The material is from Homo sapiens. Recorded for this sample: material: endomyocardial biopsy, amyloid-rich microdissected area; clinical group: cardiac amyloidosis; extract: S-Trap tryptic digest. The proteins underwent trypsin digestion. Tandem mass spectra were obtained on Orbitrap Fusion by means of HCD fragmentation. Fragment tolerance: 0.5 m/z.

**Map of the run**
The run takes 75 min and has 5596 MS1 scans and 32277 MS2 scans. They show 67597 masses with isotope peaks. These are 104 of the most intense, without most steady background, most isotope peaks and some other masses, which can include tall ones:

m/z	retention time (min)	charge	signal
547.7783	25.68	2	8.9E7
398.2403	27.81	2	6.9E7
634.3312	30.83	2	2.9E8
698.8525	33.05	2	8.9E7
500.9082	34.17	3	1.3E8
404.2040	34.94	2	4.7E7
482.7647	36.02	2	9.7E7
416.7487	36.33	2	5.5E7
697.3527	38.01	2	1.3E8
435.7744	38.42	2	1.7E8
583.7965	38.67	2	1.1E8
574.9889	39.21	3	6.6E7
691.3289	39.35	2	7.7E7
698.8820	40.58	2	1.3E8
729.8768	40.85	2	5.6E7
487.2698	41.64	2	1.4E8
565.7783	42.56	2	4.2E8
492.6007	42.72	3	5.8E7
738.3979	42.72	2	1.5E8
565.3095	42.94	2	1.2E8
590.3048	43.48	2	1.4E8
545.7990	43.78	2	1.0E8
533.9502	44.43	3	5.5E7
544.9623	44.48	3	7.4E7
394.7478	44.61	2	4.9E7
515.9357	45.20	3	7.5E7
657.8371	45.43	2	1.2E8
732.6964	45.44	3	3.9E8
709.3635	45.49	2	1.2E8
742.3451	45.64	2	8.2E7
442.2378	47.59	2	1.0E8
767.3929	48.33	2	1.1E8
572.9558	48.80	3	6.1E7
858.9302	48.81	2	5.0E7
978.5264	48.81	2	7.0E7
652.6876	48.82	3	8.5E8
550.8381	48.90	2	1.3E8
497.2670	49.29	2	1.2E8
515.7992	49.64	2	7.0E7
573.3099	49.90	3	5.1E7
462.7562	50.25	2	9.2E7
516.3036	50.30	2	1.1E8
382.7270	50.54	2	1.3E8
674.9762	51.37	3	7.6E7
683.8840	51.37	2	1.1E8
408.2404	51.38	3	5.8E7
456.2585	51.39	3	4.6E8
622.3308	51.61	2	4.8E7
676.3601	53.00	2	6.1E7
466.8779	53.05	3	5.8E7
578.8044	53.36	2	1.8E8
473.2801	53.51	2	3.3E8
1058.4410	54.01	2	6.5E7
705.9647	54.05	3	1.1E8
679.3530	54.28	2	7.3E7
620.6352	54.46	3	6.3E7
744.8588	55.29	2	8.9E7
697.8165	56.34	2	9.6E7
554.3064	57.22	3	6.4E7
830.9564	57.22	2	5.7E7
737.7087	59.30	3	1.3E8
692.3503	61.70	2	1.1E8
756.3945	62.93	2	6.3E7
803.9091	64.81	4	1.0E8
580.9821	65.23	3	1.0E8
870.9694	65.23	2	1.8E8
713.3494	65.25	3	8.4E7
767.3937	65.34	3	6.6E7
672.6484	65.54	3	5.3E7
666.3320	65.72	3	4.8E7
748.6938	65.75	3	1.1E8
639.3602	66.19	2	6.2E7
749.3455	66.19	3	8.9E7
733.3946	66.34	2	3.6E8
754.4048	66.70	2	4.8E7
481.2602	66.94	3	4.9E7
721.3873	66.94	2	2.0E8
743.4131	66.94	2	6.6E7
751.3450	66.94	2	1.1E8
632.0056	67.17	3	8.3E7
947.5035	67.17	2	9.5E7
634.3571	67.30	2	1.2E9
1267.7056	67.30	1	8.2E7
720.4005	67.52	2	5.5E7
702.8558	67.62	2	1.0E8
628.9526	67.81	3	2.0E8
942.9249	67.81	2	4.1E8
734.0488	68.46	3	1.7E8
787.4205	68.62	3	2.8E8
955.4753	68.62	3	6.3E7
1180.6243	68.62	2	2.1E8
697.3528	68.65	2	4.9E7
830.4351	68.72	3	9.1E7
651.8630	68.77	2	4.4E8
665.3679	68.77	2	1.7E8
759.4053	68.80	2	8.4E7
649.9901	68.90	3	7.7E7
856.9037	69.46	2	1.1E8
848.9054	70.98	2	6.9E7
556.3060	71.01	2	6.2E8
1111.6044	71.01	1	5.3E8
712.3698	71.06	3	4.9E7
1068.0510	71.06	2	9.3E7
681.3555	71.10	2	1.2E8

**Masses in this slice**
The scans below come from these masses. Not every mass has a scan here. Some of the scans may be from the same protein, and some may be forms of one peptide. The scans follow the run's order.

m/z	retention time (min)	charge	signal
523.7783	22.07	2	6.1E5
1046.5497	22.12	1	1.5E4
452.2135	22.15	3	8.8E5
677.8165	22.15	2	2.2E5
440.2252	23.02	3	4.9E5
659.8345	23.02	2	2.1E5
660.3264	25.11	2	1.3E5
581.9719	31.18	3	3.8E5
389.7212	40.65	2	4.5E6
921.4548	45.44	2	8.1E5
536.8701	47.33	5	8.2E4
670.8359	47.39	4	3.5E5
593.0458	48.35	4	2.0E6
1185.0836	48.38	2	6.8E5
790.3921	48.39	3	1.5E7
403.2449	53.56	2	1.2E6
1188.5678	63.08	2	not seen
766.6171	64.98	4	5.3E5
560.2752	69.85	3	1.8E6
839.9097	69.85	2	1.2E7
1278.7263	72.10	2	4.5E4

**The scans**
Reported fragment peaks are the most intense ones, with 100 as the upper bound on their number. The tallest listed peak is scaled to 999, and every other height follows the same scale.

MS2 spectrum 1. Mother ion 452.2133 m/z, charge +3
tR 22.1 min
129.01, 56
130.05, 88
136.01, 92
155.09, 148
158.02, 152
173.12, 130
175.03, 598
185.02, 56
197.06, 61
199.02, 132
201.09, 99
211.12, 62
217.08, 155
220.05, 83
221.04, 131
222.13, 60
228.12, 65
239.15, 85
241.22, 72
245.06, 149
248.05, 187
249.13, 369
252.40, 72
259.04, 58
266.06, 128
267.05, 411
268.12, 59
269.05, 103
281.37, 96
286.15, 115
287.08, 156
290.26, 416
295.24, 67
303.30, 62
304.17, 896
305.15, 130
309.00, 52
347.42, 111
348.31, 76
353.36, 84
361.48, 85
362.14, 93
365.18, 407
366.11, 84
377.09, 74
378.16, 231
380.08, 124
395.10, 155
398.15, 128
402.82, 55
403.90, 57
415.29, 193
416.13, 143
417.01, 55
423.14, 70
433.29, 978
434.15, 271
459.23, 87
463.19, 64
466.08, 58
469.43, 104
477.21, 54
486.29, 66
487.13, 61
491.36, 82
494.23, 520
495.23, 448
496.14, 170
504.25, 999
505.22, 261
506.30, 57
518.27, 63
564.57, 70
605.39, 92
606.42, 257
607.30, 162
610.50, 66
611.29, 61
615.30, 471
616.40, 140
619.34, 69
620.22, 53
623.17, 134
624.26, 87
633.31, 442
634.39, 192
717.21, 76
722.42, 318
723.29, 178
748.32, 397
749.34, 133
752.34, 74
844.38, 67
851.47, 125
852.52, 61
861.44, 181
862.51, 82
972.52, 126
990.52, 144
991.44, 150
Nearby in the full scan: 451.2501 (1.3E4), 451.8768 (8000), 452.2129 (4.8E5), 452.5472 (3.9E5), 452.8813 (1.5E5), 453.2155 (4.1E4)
Best hit: VQHELDEAEER - secure
Source protein: Myosin-7 (MYH7, P12883) (or a close relative)
Annotation: 175.03 y1, 211.12 b2-17, 217.08 y3^2+, 228.12 b2, 286.15 y2-18, 304.17 y2, 362.14 b6^2+, 365.18 b3, 366.11 b3 iso1, 433.29 y3, 434.15 y3 iso1, 477.21 b4-17, 486.29 y4-18, 494.23 b4, 504.25 y4, 505.22 y4 iso1, 633.31 y5, 634.39 y5 iso1, 722.42 b6, 723.29 b6 iso1, 748.32 y6, 749.34 y6 iso1, 844.38 y7-17, 851.47 b7, 852.52 b7 iso1, 861.44 y7, 862.51 y7 iso1, 990.52 y8

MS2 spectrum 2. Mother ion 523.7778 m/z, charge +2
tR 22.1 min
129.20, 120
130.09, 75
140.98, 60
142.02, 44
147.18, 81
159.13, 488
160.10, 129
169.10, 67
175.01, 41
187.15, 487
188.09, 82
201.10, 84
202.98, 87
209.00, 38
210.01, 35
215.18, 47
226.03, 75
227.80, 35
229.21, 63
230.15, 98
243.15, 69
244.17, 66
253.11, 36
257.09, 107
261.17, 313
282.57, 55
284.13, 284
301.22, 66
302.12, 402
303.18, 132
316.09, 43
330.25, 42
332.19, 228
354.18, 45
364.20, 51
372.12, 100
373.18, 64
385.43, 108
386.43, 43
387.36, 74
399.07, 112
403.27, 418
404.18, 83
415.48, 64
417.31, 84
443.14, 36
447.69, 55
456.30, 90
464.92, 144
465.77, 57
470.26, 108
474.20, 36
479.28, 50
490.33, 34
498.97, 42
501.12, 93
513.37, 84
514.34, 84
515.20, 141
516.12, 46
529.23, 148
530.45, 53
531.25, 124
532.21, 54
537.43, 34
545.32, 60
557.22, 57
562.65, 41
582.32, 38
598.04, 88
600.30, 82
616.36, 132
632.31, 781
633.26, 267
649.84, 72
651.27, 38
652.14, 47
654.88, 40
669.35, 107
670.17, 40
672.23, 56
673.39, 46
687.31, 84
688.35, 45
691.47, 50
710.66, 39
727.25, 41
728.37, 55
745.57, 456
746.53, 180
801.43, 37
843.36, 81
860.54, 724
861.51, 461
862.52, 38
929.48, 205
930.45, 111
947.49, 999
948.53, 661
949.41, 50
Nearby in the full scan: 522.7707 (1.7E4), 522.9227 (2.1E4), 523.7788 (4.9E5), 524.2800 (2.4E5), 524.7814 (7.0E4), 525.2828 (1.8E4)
Best hit: VSDLTQAANK - secure
Source protein: Desmin (DES, P17661)
Annotation: 129.20 y1-18, 147.18 y1, 159.13 a2, 169.10 b2-18, 187.15 b2, 243.15 y2-18, 261.17 y2, 284.13 b3-18, 302.12 b3, 332.19 y3, 403.27 y4, 404.18 y4 iso1, 531.25 y5, 532.21 y5 iso1, 616.36 a6, 632.31 y6, 633.26 y6 iso1, 728.37 y7-17, 745.57 y7, 746.53 y7 iso1, 860.54 y8, 861.51 y8 iso1, 929.48 y9-18, 947.49 y9, 948.53 y9 iso1

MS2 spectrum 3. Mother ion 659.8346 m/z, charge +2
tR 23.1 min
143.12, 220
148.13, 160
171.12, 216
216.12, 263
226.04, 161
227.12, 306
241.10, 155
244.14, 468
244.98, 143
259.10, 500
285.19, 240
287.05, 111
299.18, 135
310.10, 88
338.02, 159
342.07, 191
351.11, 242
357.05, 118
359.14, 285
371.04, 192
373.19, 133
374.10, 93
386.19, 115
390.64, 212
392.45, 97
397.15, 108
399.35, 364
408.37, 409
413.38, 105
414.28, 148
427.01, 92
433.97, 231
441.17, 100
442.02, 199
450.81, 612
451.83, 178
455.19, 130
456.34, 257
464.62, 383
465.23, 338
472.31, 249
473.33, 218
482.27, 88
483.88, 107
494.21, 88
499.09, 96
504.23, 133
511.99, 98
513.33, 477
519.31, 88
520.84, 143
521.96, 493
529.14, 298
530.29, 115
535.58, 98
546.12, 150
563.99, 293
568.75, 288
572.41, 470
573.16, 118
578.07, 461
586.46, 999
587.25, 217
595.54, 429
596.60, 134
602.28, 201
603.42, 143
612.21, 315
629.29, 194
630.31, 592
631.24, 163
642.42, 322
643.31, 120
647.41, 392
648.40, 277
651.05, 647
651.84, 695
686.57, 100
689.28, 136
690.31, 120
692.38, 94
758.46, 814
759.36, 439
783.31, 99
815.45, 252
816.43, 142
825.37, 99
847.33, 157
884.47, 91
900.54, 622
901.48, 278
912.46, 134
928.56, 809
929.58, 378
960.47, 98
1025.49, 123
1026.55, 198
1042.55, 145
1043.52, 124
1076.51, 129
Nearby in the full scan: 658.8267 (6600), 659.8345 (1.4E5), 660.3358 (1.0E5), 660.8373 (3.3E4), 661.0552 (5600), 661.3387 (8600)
Best hit: SRDIGTKGLNEE - secure
Source protein: Myosin-7 (MYH7, P12883)
Annotation: 148.13 y1, 216.12 a2, 226.04 b2-18, 227.12 b2-17, 244.14 b2, 342.07 b3-17, 359.14 b3, 373.19 y3-18, 408.37 b8^2+, 455.19 b4-17, 472.31 b4, 504.23 y4, 521.96 b10^2+, 529.14 b5, 530.29 b5 iso1, 586.46 b11^2+, 630.31 b6, 631.24 b6 iso1, 651.05 prec-18^2+, 689.28 y6, 758.46 b7, 759.36 b7 iso1, 815.45 b8, 816.43 b8 iso1, 847.33 y8, 928.56 b9, 929.58 b9 iso1, 960.47 y9, 1025.49 b10-17, 1042.55 b10

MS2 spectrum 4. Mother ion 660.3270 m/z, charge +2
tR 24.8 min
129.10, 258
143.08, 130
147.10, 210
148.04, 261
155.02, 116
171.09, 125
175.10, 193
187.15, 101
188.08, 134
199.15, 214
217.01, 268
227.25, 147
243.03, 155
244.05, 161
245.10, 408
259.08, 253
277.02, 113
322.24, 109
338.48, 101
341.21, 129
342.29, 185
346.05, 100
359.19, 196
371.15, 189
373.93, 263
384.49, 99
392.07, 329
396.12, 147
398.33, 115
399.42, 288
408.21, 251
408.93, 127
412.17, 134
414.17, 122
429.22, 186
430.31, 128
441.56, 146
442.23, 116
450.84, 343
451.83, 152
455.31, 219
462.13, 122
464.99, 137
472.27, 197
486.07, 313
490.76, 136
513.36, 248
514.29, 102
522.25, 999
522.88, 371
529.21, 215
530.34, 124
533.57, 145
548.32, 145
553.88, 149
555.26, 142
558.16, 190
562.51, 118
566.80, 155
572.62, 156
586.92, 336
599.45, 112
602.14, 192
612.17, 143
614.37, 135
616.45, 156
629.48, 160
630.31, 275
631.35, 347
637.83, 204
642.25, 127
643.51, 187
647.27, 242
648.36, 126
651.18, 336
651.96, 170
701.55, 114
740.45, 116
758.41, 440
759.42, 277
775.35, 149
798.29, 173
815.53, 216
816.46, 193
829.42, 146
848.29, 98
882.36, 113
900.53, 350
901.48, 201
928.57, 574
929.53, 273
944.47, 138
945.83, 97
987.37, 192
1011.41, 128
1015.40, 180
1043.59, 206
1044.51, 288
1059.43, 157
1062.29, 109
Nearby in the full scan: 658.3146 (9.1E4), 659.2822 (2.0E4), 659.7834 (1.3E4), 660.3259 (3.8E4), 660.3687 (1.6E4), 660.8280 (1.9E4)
Compared with scan 3, the neutral mass is about 0.98 Da heavier. Recurring here: scan 3's b4, b5, b6, b7, b9, b10^2+, b11^2+ and y1.
Best hit: SRDIGTKGLN(+0.98)EE - secure
Source protein: Myosin-7 (MYH7, P12883)
Annotation: 148.04 y1, 244.05 b2, 259.08 y2-18, 277.02 y2, 341.21 b3-18, 359.19 b3, 392.07 y3, 455.31 b4-17, 472.27 b4, 522.25 b10^2+, 529.21 b5, 586.92 b11^2+, 630.31 b6, 651.18 prec-18^2+, 758.41 b7, 759.42 b7 iso1, 848.29 y8, 928.57 b9, 929.53 b9 iso1, 944.47 y9-17, 1043.59 b10, 1059.43 y10-17

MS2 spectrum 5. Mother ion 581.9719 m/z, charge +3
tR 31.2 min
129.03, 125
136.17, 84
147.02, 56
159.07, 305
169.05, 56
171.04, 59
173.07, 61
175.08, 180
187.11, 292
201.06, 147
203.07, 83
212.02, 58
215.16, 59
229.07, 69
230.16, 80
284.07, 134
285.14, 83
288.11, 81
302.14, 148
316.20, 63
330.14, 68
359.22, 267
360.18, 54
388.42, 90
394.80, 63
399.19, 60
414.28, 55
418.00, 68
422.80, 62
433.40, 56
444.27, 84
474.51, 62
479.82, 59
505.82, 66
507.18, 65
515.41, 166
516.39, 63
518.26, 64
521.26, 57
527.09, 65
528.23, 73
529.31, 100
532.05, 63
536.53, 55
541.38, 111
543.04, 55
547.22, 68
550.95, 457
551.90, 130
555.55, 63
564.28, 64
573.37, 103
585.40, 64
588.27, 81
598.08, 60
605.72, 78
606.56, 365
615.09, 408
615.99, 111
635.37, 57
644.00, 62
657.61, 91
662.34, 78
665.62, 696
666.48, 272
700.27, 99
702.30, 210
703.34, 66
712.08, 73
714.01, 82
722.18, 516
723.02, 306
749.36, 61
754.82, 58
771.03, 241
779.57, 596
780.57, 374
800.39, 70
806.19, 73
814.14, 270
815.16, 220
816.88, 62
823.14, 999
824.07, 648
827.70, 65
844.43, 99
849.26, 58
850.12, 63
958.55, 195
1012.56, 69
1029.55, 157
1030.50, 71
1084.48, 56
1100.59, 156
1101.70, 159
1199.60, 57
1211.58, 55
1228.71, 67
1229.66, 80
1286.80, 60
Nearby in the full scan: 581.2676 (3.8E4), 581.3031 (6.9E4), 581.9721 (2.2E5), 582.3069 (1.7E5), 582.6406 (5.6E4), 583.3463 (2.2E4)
Against scan 2, this peptide measures about 697.35 Da heavier. Recurring here: that scan's b2 and b3. Shifted by that mass: that scan's y1 to 844.43 (y7 here), y2 to 958.55 (y8 here), y3 to 1029.55 (y9 here), y4 to 1100.59 (y10 here), y5 to 1228.71 (y11 here).
Best hit: VSDLTQAANK(+14.02)NNDALR - probable
Source protein: Desmin (DES, P17661)
Annotation: 159.07 a2, 169.05 b2-18, 175.08 y1, 187.11 b2, 284.07 b3-18, 288.11 y2, 302.14 b3, 359.22 y3, 360.18 y3 iso1, 422.80 y7^2+, 444.27 y12^3+, 479.82 y8^2+, 515.41 y9^2+, 550.95 y10^2+, 588.27 y5, 615.09 y11^2+, 665.62 y12^2+, 702.30 y6, 703.34 y6 iso1, 722.18 y13^2+, 779.57 y14^2+, 814.14 y15-18^2+, 823.14 y15^2+, 844.43 y7, 958.55 y8, 1012.56 y9-17, 1029.55 y9, 1030.50 y9 iso1, 1100.59 y10, 1211.58 y11-17, 1228.71 y11

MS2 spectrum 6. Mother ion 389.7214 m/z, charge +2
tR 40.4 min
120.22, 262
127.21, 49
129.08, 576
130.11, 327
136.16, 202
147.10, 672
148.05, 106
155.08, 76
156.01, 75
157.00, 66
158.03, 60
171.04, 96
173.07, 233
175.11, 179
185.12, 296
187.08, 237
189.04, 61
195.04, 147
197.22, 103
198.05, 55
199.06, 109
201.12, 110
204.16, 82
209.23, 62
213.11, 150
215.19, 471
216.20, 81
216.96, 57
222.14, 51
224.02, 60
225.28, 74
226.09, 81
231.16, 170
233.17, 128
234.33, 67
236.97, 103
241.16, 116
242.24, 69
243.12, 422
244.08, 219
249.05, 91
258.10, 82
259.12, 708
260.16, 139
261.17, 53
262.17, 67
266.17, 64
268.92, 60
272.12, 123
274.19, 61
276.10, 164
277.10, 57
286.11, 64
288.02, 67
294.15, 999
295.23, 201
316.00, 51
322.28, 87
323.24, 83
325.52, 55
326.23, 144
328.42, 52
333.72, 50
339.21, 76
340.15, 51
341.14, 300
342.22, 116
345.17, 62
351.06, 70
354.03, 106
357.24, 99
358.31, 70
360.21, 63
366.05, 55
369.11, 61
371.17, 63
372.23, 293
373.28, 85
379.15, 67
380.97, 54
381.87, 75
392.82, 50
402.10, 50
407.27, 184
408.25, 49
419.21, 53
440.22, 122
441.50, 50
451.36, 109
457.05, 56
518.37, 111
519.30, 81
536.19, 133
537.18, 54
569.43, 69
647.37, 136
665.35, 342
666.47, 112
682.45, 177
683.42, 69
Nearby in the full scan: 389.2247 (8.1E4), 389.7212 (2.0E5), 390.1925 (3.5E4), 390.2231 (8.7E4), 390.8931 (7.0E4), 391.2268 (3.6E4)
Best hit: none found

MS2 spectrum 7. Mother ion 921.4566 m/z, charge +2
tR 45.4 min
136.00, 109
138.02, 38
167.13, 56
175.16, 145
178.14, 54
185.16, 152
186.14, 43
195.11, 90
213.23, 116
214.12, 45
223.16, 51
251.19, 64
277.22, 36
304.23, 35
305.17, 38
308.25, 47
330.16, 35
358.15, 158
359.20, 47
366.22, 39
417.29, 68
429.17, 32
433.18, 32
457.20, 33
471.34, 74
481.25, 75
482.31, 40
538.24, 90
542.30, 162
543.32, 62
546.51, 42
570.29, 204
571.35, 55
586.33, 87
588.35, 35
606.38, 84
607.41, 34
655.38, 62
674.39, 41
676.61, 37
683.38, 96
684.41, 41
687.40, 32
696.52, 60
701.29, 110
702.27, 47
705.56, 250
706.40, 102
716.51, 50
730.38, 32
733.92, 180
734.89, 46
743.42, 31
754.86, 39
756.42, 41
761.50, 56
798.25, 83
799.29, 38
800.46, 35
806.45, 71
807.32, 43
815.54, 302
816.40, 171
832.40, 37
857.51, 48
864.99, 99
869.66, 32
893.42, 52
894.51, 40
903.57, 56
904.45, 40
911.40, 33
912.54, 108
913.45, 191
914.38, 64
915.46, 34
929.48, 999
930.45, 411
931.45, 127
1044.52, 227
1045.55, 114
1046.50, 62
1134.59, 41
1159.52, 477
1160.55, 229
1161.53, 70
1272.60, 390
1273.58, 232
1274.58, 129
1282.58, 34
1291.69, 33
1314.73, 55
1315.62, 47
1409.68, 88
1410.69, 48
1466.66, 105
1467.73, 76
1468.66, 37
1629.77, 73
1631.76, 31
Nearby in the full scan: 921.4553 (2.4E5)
Best hit: IVYGHLDDPASQEIER - secure
Source protein: Aconitate hydratase, mitochondrial (ACO2, Q99798)
Annotation: 136.00 imm. Y, 175.16 y1, 185.16 a2, 195.11 b2-18, 213.23 b2, 304.23 y2, 358.15 b3-18, 417.29 y3, 433.18 b4, 542.30 a5, 570.29 b5, 571.35 b5 iso1, 655.38 a6, 674.39 y5, 683.38 b6, 684.41 b6 iso1, 705.56 y12^2+, 733.92 y13^2+, 743.42 y6-18, 761.50 y6, 798.25 b7, 799.29 b7 iso1, 815.54 y14^2+, 832.40 y7, 864.99 y15^2+, 911.40 y8-18, 912.54 prec-18^2+, 913.45 b8, 914.38 b8 iso1, 929.48 y8, 930.45 y8 iso1, 1044.52 y9, 1045.55 y9 iso1, 1159.52 y10, 1160.55 y10 iso1, 1272.60 y11, 1273.58 y11 iso1, 1409.68 y12, 1410.69 y12 iso1, 1466.66 y13, 1467.73 y13 iso1, 1629.77 y14

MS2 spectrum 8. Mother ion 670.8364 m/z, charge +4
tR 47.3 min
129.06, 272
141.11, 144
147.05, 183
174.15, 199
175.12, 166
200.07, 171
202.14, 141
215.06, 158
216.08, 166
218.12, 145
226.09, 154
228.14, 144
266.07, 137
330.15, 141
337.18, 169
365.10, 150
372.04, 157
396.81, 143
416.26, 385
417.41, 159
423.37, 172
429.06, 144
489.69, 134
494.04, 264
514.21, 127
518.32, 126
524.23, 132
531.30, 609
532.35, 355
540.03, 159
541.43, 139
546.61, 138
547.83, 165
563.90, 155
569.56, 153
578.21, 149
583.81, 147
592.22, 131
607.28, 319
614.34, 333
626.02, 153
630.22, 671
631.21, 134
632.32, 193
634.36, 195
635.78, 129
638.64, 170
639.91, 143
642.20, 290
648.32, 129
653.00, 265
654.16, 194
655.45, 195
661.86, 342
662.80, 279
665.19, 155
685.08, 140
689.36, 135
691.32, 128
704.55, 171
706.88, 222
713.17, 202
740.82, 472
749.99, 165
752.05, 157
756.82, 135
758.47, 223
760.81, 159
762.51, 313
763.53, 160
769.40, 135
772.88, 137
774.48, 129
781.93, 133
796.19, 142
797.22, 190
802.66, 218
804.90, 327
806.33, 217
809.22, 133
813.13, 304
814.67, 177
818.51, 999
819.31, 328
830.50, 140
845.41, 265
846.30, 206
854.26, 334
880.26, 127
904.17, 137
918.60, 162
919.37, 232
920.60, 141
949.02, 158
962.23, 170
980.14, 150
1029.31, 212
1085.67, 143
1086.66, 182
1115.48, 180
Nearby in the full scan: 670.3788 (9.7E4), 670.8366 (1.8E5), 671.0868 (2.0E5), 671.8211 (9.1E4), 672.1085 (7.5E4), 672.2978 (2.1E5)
Compared with scan 1, this peptide measures about 1325.70 Da heavier. The peaks in common include scan 1's b2, b3 and y1.
Best hit: VQHELDEAEERADIAESQVN(+0.98)KLR - probable
Source protein: Myosin-7 (MYH7, P12883) (or a close relative)
Annotation: 175.12 y1, 200.07 a2, 228.14 b2, 337.18 a3, 365.10 b3, 416.26 y3, 531.30 y4, 607.28 b5, 630.22 y5, 631.21 y5 iso1, 704.55 b12^2+, 758.47 y6, 818.51 b14^2+, 845.41 y7, 854.26 b15^2+, 918.60 b16^2+, 980.14 y17^2+

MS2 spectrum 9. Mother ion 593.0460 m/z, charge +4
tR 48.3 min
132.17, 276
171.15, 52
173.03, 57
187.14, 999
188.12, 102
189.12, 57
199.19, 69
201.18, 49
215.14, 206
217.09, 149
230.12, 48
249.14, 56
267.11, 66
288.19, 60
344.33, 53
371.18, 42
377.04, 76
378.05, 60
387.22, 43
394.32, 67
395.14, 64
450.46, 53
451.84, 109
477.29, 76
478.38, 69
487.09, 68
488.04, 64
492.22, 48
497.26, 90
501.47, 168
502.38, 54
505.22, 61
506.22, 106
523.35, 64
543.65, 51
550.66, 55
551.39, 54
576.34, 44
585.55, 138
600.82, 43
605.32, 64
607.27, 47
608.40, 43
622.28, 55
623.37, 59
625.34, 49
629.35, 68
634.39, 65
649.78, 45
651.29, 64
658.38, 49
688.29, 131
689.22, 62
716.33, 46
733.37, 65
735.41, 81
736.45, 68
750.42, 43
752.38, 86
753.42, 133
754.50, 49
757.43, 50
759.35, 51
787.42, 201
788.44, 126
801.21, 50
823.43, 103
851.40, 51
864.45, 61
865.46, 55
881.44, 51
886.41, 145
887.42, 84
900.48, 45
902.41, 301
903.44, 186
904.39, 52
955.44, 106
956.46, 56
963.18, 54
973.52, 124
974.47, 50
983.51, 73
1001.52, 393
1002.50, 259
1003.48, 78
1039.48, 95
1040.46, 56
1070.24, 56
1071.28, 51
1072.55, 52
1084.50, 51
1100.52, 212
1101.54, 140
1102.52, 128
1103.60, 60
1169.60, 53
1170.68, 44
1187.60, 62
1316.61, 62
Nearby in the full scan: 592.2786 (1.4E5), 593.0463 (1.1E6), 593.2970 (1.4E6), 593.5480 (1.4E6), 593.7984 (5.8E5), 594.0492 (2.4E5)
Best hit: TIETRDGEVVSEATQQQHEVL - secure
Source protein: Desmin (DES, P17661)
Annotation: 132.17 y1, 187.14 a2, 215.14 b2, 344.33 b3, 451.84 b8^2+, 497.26 y4, 501.47 b9^2+, 585.55 b11-18^2+, 625.34 y5, 688.29 a6, 716.33 b6, 735.41 y6-18, 753.42 y6, 754.50 y6 iso1, 881.44 y7, 902.41 b8, 903.44 b8 iso1, 963.18 y17^2+, 973.52 a9, 983.51 b9-18, 1001.52 b9, 1002.50 b9 iso1, 1100.52 b10, 1101.54 b10 iso1, 1169.60 b11-18, 1170.68 b11-18 iso1, 1187.60 b11, 1316.61 b12

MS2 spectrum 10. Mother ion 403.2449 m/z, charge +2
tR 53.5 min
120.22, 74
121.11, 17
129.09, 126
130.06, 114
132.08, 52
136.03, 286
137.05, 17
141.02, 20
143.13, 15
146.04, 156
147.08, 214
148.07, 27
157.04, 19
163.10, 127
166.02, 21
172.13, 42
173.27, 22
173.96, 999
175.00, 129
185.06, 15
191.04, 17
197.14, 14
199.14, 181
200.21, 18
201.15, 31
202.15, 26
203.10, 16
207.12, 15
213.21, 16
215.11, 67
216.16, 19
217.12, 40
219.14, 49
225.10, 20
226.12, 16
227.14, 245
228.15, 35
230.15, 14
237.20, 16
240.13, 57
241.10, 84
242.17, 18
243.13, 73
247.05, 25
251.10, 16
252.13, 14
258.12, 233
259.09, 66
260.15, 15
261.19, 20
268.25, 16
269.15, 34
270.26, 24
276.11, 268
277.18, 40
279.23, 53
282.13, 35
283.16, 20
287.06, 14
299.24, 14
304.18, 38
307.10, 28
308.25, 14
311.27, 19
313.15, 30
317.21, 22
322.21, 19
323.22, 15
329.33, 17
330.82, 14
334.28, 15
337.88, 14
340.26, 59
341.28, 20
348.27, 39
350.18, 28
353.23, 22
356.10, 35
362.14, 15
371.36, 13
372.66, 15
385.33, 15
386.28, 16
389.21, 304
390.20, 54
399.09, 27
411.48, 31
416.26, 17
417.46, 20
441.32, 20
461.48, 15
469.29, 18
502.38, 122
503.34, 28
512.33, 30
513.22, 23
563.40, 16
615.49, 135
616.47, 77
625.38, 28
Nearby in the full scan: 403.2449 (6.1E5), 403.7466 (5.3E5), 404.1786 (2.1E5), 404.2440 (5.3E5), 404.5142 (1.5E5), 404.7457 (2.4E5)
Best hit: VFGILEK - favoured
Source protein: Phospholipid-transporting ATPase ABCA3 (ABCA3, Q99758), if the peptide is right
Annotation: 129.09 y1-18, 147.08 y1, 219.14 a2, 247.05 b2, 258.12 y2-18, 276.11 y2 or a3, 304.18 b3, 389.21 y3, 390.20 y3 iso1, 502.38 y4, 503.34 y4 iso1, 512.33 b5-18

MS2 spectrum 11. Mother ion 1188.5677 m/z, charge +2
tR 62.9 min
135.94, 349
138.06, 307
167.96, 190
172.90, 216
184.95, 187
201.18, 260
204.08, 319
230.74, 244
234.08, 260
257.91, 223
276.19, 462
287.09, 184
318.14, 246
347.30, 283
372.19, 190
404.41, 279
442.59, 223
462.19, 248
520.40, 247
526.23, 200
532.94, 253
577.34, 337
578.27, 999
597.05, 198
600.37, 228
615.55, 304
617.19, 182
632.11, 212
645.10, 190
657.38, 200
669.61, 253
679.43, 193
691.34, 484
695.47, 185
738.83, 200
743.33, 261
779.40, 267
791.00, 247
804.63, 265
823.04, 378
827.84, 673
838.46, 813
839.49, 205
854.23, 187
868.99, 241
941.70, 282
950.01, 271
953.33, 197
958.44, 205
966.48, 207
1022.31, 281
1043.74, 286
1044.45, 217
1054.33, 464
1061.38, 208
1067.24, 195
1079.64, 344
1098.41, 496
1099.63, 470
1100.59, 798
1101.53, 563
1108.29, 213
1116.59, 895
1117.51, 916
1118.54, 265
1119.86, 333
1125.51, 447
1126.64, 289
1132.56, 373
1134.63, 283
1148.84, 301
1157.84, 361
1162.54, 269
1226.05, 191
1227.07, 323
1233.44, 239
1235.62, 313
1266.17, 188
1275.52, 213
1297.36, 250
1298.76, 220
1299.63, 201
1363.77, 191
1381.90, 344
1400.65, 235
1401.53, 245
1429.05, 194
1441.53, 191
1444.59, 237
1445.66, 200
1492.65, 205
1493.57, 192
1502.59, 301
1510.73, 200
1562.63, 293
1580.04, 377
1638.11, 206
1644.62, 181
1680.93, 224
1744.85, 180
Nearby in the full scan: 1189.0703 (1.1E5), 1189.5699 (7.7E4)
Best hit: VAM(+15.99)QDATAQMAM(+31.99)LQFISSGLSK - favoured; alternatively VAM(+15.99)QDATAQM(+31.99)AMLQFISSGLSK - outside chance
Source protein: Aconitate hydratase, mitochondrial (ACO2, Q99798)
Annotation (top candidate): 234.08 y2, 318.14 b3, 347.30 y3, 404.41 y4, 578.27 y6, 632.11 b6, 657.38 y12^2+, 691.34 y7, 838.46 y8, 839.49 y8 iso1, 966.48 y9, 1079.64 y10, 1134.63 b11, 1297.36 b12, 1444.59 y13, 1445.66 y13 iso1, 1744.85 y16

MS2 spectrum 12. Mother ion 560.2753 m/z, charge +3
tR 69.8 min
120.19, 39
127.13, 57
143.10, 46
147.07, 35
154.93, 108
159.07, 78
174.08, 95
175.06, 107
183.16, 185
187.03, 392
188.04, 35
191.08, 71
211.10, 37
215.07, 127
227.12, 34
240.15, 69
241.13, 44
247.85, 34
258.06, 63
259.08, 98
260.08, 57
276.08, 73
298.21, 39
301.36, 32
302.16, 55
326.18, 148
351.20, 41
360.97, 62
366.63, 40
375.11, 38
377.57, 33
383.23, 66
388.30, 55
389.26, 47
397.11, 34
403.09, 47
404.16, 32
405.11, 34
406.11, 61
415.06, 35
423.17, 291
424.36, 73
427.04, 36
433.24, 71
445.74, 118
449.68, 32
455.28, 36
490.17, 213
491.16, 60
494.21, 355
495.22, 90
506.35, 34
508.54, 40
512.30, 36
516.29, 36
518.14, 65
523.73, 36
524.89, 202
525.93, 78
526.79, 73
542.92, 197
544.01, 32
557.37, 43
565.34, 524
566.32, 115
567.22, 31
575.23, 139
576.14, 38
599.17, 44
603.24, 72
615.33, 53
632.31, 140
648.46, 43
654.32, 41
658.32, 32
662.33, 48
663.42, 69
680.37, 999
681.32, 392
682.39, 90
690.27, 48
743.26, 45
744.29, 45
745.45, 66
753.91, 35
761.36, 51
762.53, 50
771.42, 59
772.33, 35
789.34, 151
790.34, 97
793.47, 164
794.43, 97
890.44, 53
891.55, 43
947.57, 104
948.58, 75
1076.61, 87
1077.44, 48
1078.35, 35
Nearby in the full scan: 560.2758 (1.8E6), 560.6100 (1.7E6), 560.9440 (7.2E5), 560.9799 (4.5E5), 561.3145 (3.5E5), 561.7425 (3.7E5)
Best hit: DVW(+31.99)GIEGPIDAAFTR - probable
Source protein: Vitronectin (VTN, P04004)
Annotation: 175.06 y1, 187.03 a2, 215.07 b2, 259.08 y2-17, 276.08 y2, 423.17 y3, 424.36 y3 iso1, 433.24 b3, 445.74 y8^2+, 490.17 b4, 491.16 b4 iso1, 494.21 y4, 495.22 y4 iso1, 565.34 y5, 566.32 y5 iso1, 575.23 a5, 603.24 b5, 662.33 y6-18, 680.37 y6, 681.32 y6 iso1, 789.34 b7, 790.34 b7 iso1, 793.47 y7, 794.43 y7 iso1, 890.44 y8, 947.57 y9, 948.58 y9 iso1, 1076.61 y10, 1077.44 y10 iso1

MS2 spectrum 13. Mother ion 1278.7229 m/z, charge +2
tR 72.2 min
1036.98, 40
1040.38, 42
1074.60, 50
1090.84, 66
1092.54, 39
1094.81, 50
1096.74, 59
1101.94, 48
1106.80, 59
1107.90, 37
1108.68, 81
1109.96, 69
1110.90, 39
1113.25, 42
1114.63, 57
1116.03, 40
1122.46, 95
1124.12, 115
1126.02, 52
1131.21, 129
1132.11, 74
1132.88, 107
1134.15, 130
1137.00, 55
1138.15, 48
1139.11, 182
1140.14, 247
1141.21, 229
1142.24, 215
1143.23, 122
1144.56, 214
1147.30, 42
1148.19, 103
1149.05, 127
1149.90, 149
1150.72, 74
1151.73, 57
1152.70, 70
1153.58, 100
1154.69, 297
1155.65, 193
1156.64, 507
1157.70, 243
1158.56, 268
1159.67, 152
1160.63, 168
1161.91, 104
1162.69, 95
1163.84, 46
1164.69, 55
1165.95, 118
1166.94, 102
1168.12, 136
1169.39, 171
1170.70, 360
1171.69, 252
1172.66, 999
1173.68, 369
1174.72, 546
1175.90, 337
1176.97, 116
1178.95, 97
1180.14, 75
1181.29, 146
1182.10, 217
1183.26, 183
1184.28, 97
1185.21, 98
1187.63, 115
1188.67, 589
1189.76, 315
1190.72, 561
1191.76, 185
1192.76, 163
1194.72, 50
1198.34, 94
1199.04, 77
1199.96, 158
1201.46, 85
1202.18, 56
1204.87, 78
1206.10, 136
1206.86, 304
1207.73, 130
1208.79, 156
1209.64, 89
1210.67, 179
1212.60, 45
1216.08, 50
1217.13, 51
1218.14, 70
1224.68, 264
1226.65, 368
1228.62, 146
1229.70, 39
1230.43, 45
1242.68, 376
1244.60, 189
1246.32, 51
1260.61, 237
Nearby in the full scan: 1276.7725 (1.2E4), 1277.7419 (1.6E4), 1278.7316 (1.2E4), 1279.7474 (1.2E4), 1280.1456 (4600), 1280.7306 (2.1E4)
Best hit: no peptide assigned

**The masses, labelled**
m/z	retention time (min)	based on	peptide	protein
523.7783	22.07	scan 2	VSDLTQAANK	DES
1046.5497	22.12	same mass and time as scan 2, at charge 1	VSDLTQAANK	DES
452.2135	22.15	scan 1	VQHELDEAEER	MYH7 (or a close relative)
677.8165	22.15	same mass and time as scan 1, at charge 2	VQHELDEAEER	MYH7 (or a close relative)
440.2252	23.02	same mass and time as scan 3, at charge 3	SRDIGTKGLNEE	MYH7
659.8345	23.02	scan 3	SRDIGTKGLNEE	MYH7
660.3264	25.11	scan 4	SRDIGTKGLN(+0.98)EE	MYH7
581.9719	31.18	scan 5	VSDLTQAANK(+14.02)NNDALR	DES
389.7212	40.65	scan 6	unknown	-
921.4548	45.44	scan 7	IVYGHLDDPASQEIER	ACO2
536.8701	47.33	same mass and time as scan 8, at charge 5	VQHELDEAEERADIAESQVN(+0.98)KLR	MYH7 (or a close relative)
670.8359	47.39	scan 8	VQHELDEAEERADIAESQVN(+0.98)KLR	MYH7 (or a close relative)
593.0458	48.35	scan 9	TIETRDGEVVSEATQQQHEVL	DES
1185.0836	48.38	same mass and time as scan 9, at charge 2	TIETRDGEVVSEATQQQHEVL	DES
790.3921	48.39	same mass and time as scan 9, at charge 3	TIETRDGEVVSEATQQQHEVL	DES
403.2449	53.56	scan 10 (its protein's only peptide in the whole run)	VFGILEK (uncertain)	ABCA3, if the peptide is right (rests on one peptide)
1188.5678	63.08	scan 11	VAM(+15.99)QDATAQMAM(+31.99)LQFISSGLSK (site uncertain)	ACO2
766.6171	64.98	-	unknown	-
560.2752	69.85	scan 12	DVW(+31.99)GIEGPIDAAFTR	VTN
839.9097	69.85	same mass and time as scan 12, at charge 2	DVW(+31.99)GIEGPIDAAFTR	VTN
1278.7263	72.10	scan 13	unknown	-

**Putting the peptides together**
- Scans 1, 3, 4 and 8: 3 peptides of Myosin-7 (MYH7, P12883). These scans cover residues 1899-1921 and 1924-1935 of its 1935 residues. 2 of the peptides could also come from a close relative.
- Scans 2, 5 and 9: 3 peptides of Desmin (DES, P17661). These scans cover residues 300-315 and 450-470 of its 470 residues.
- Scans 7 and 11: 2 peptides of Aconitate hydratase, mitochondrial (ACO2, Q99798). These scans cover residues 69-84 and 96-117 of its 780 residues.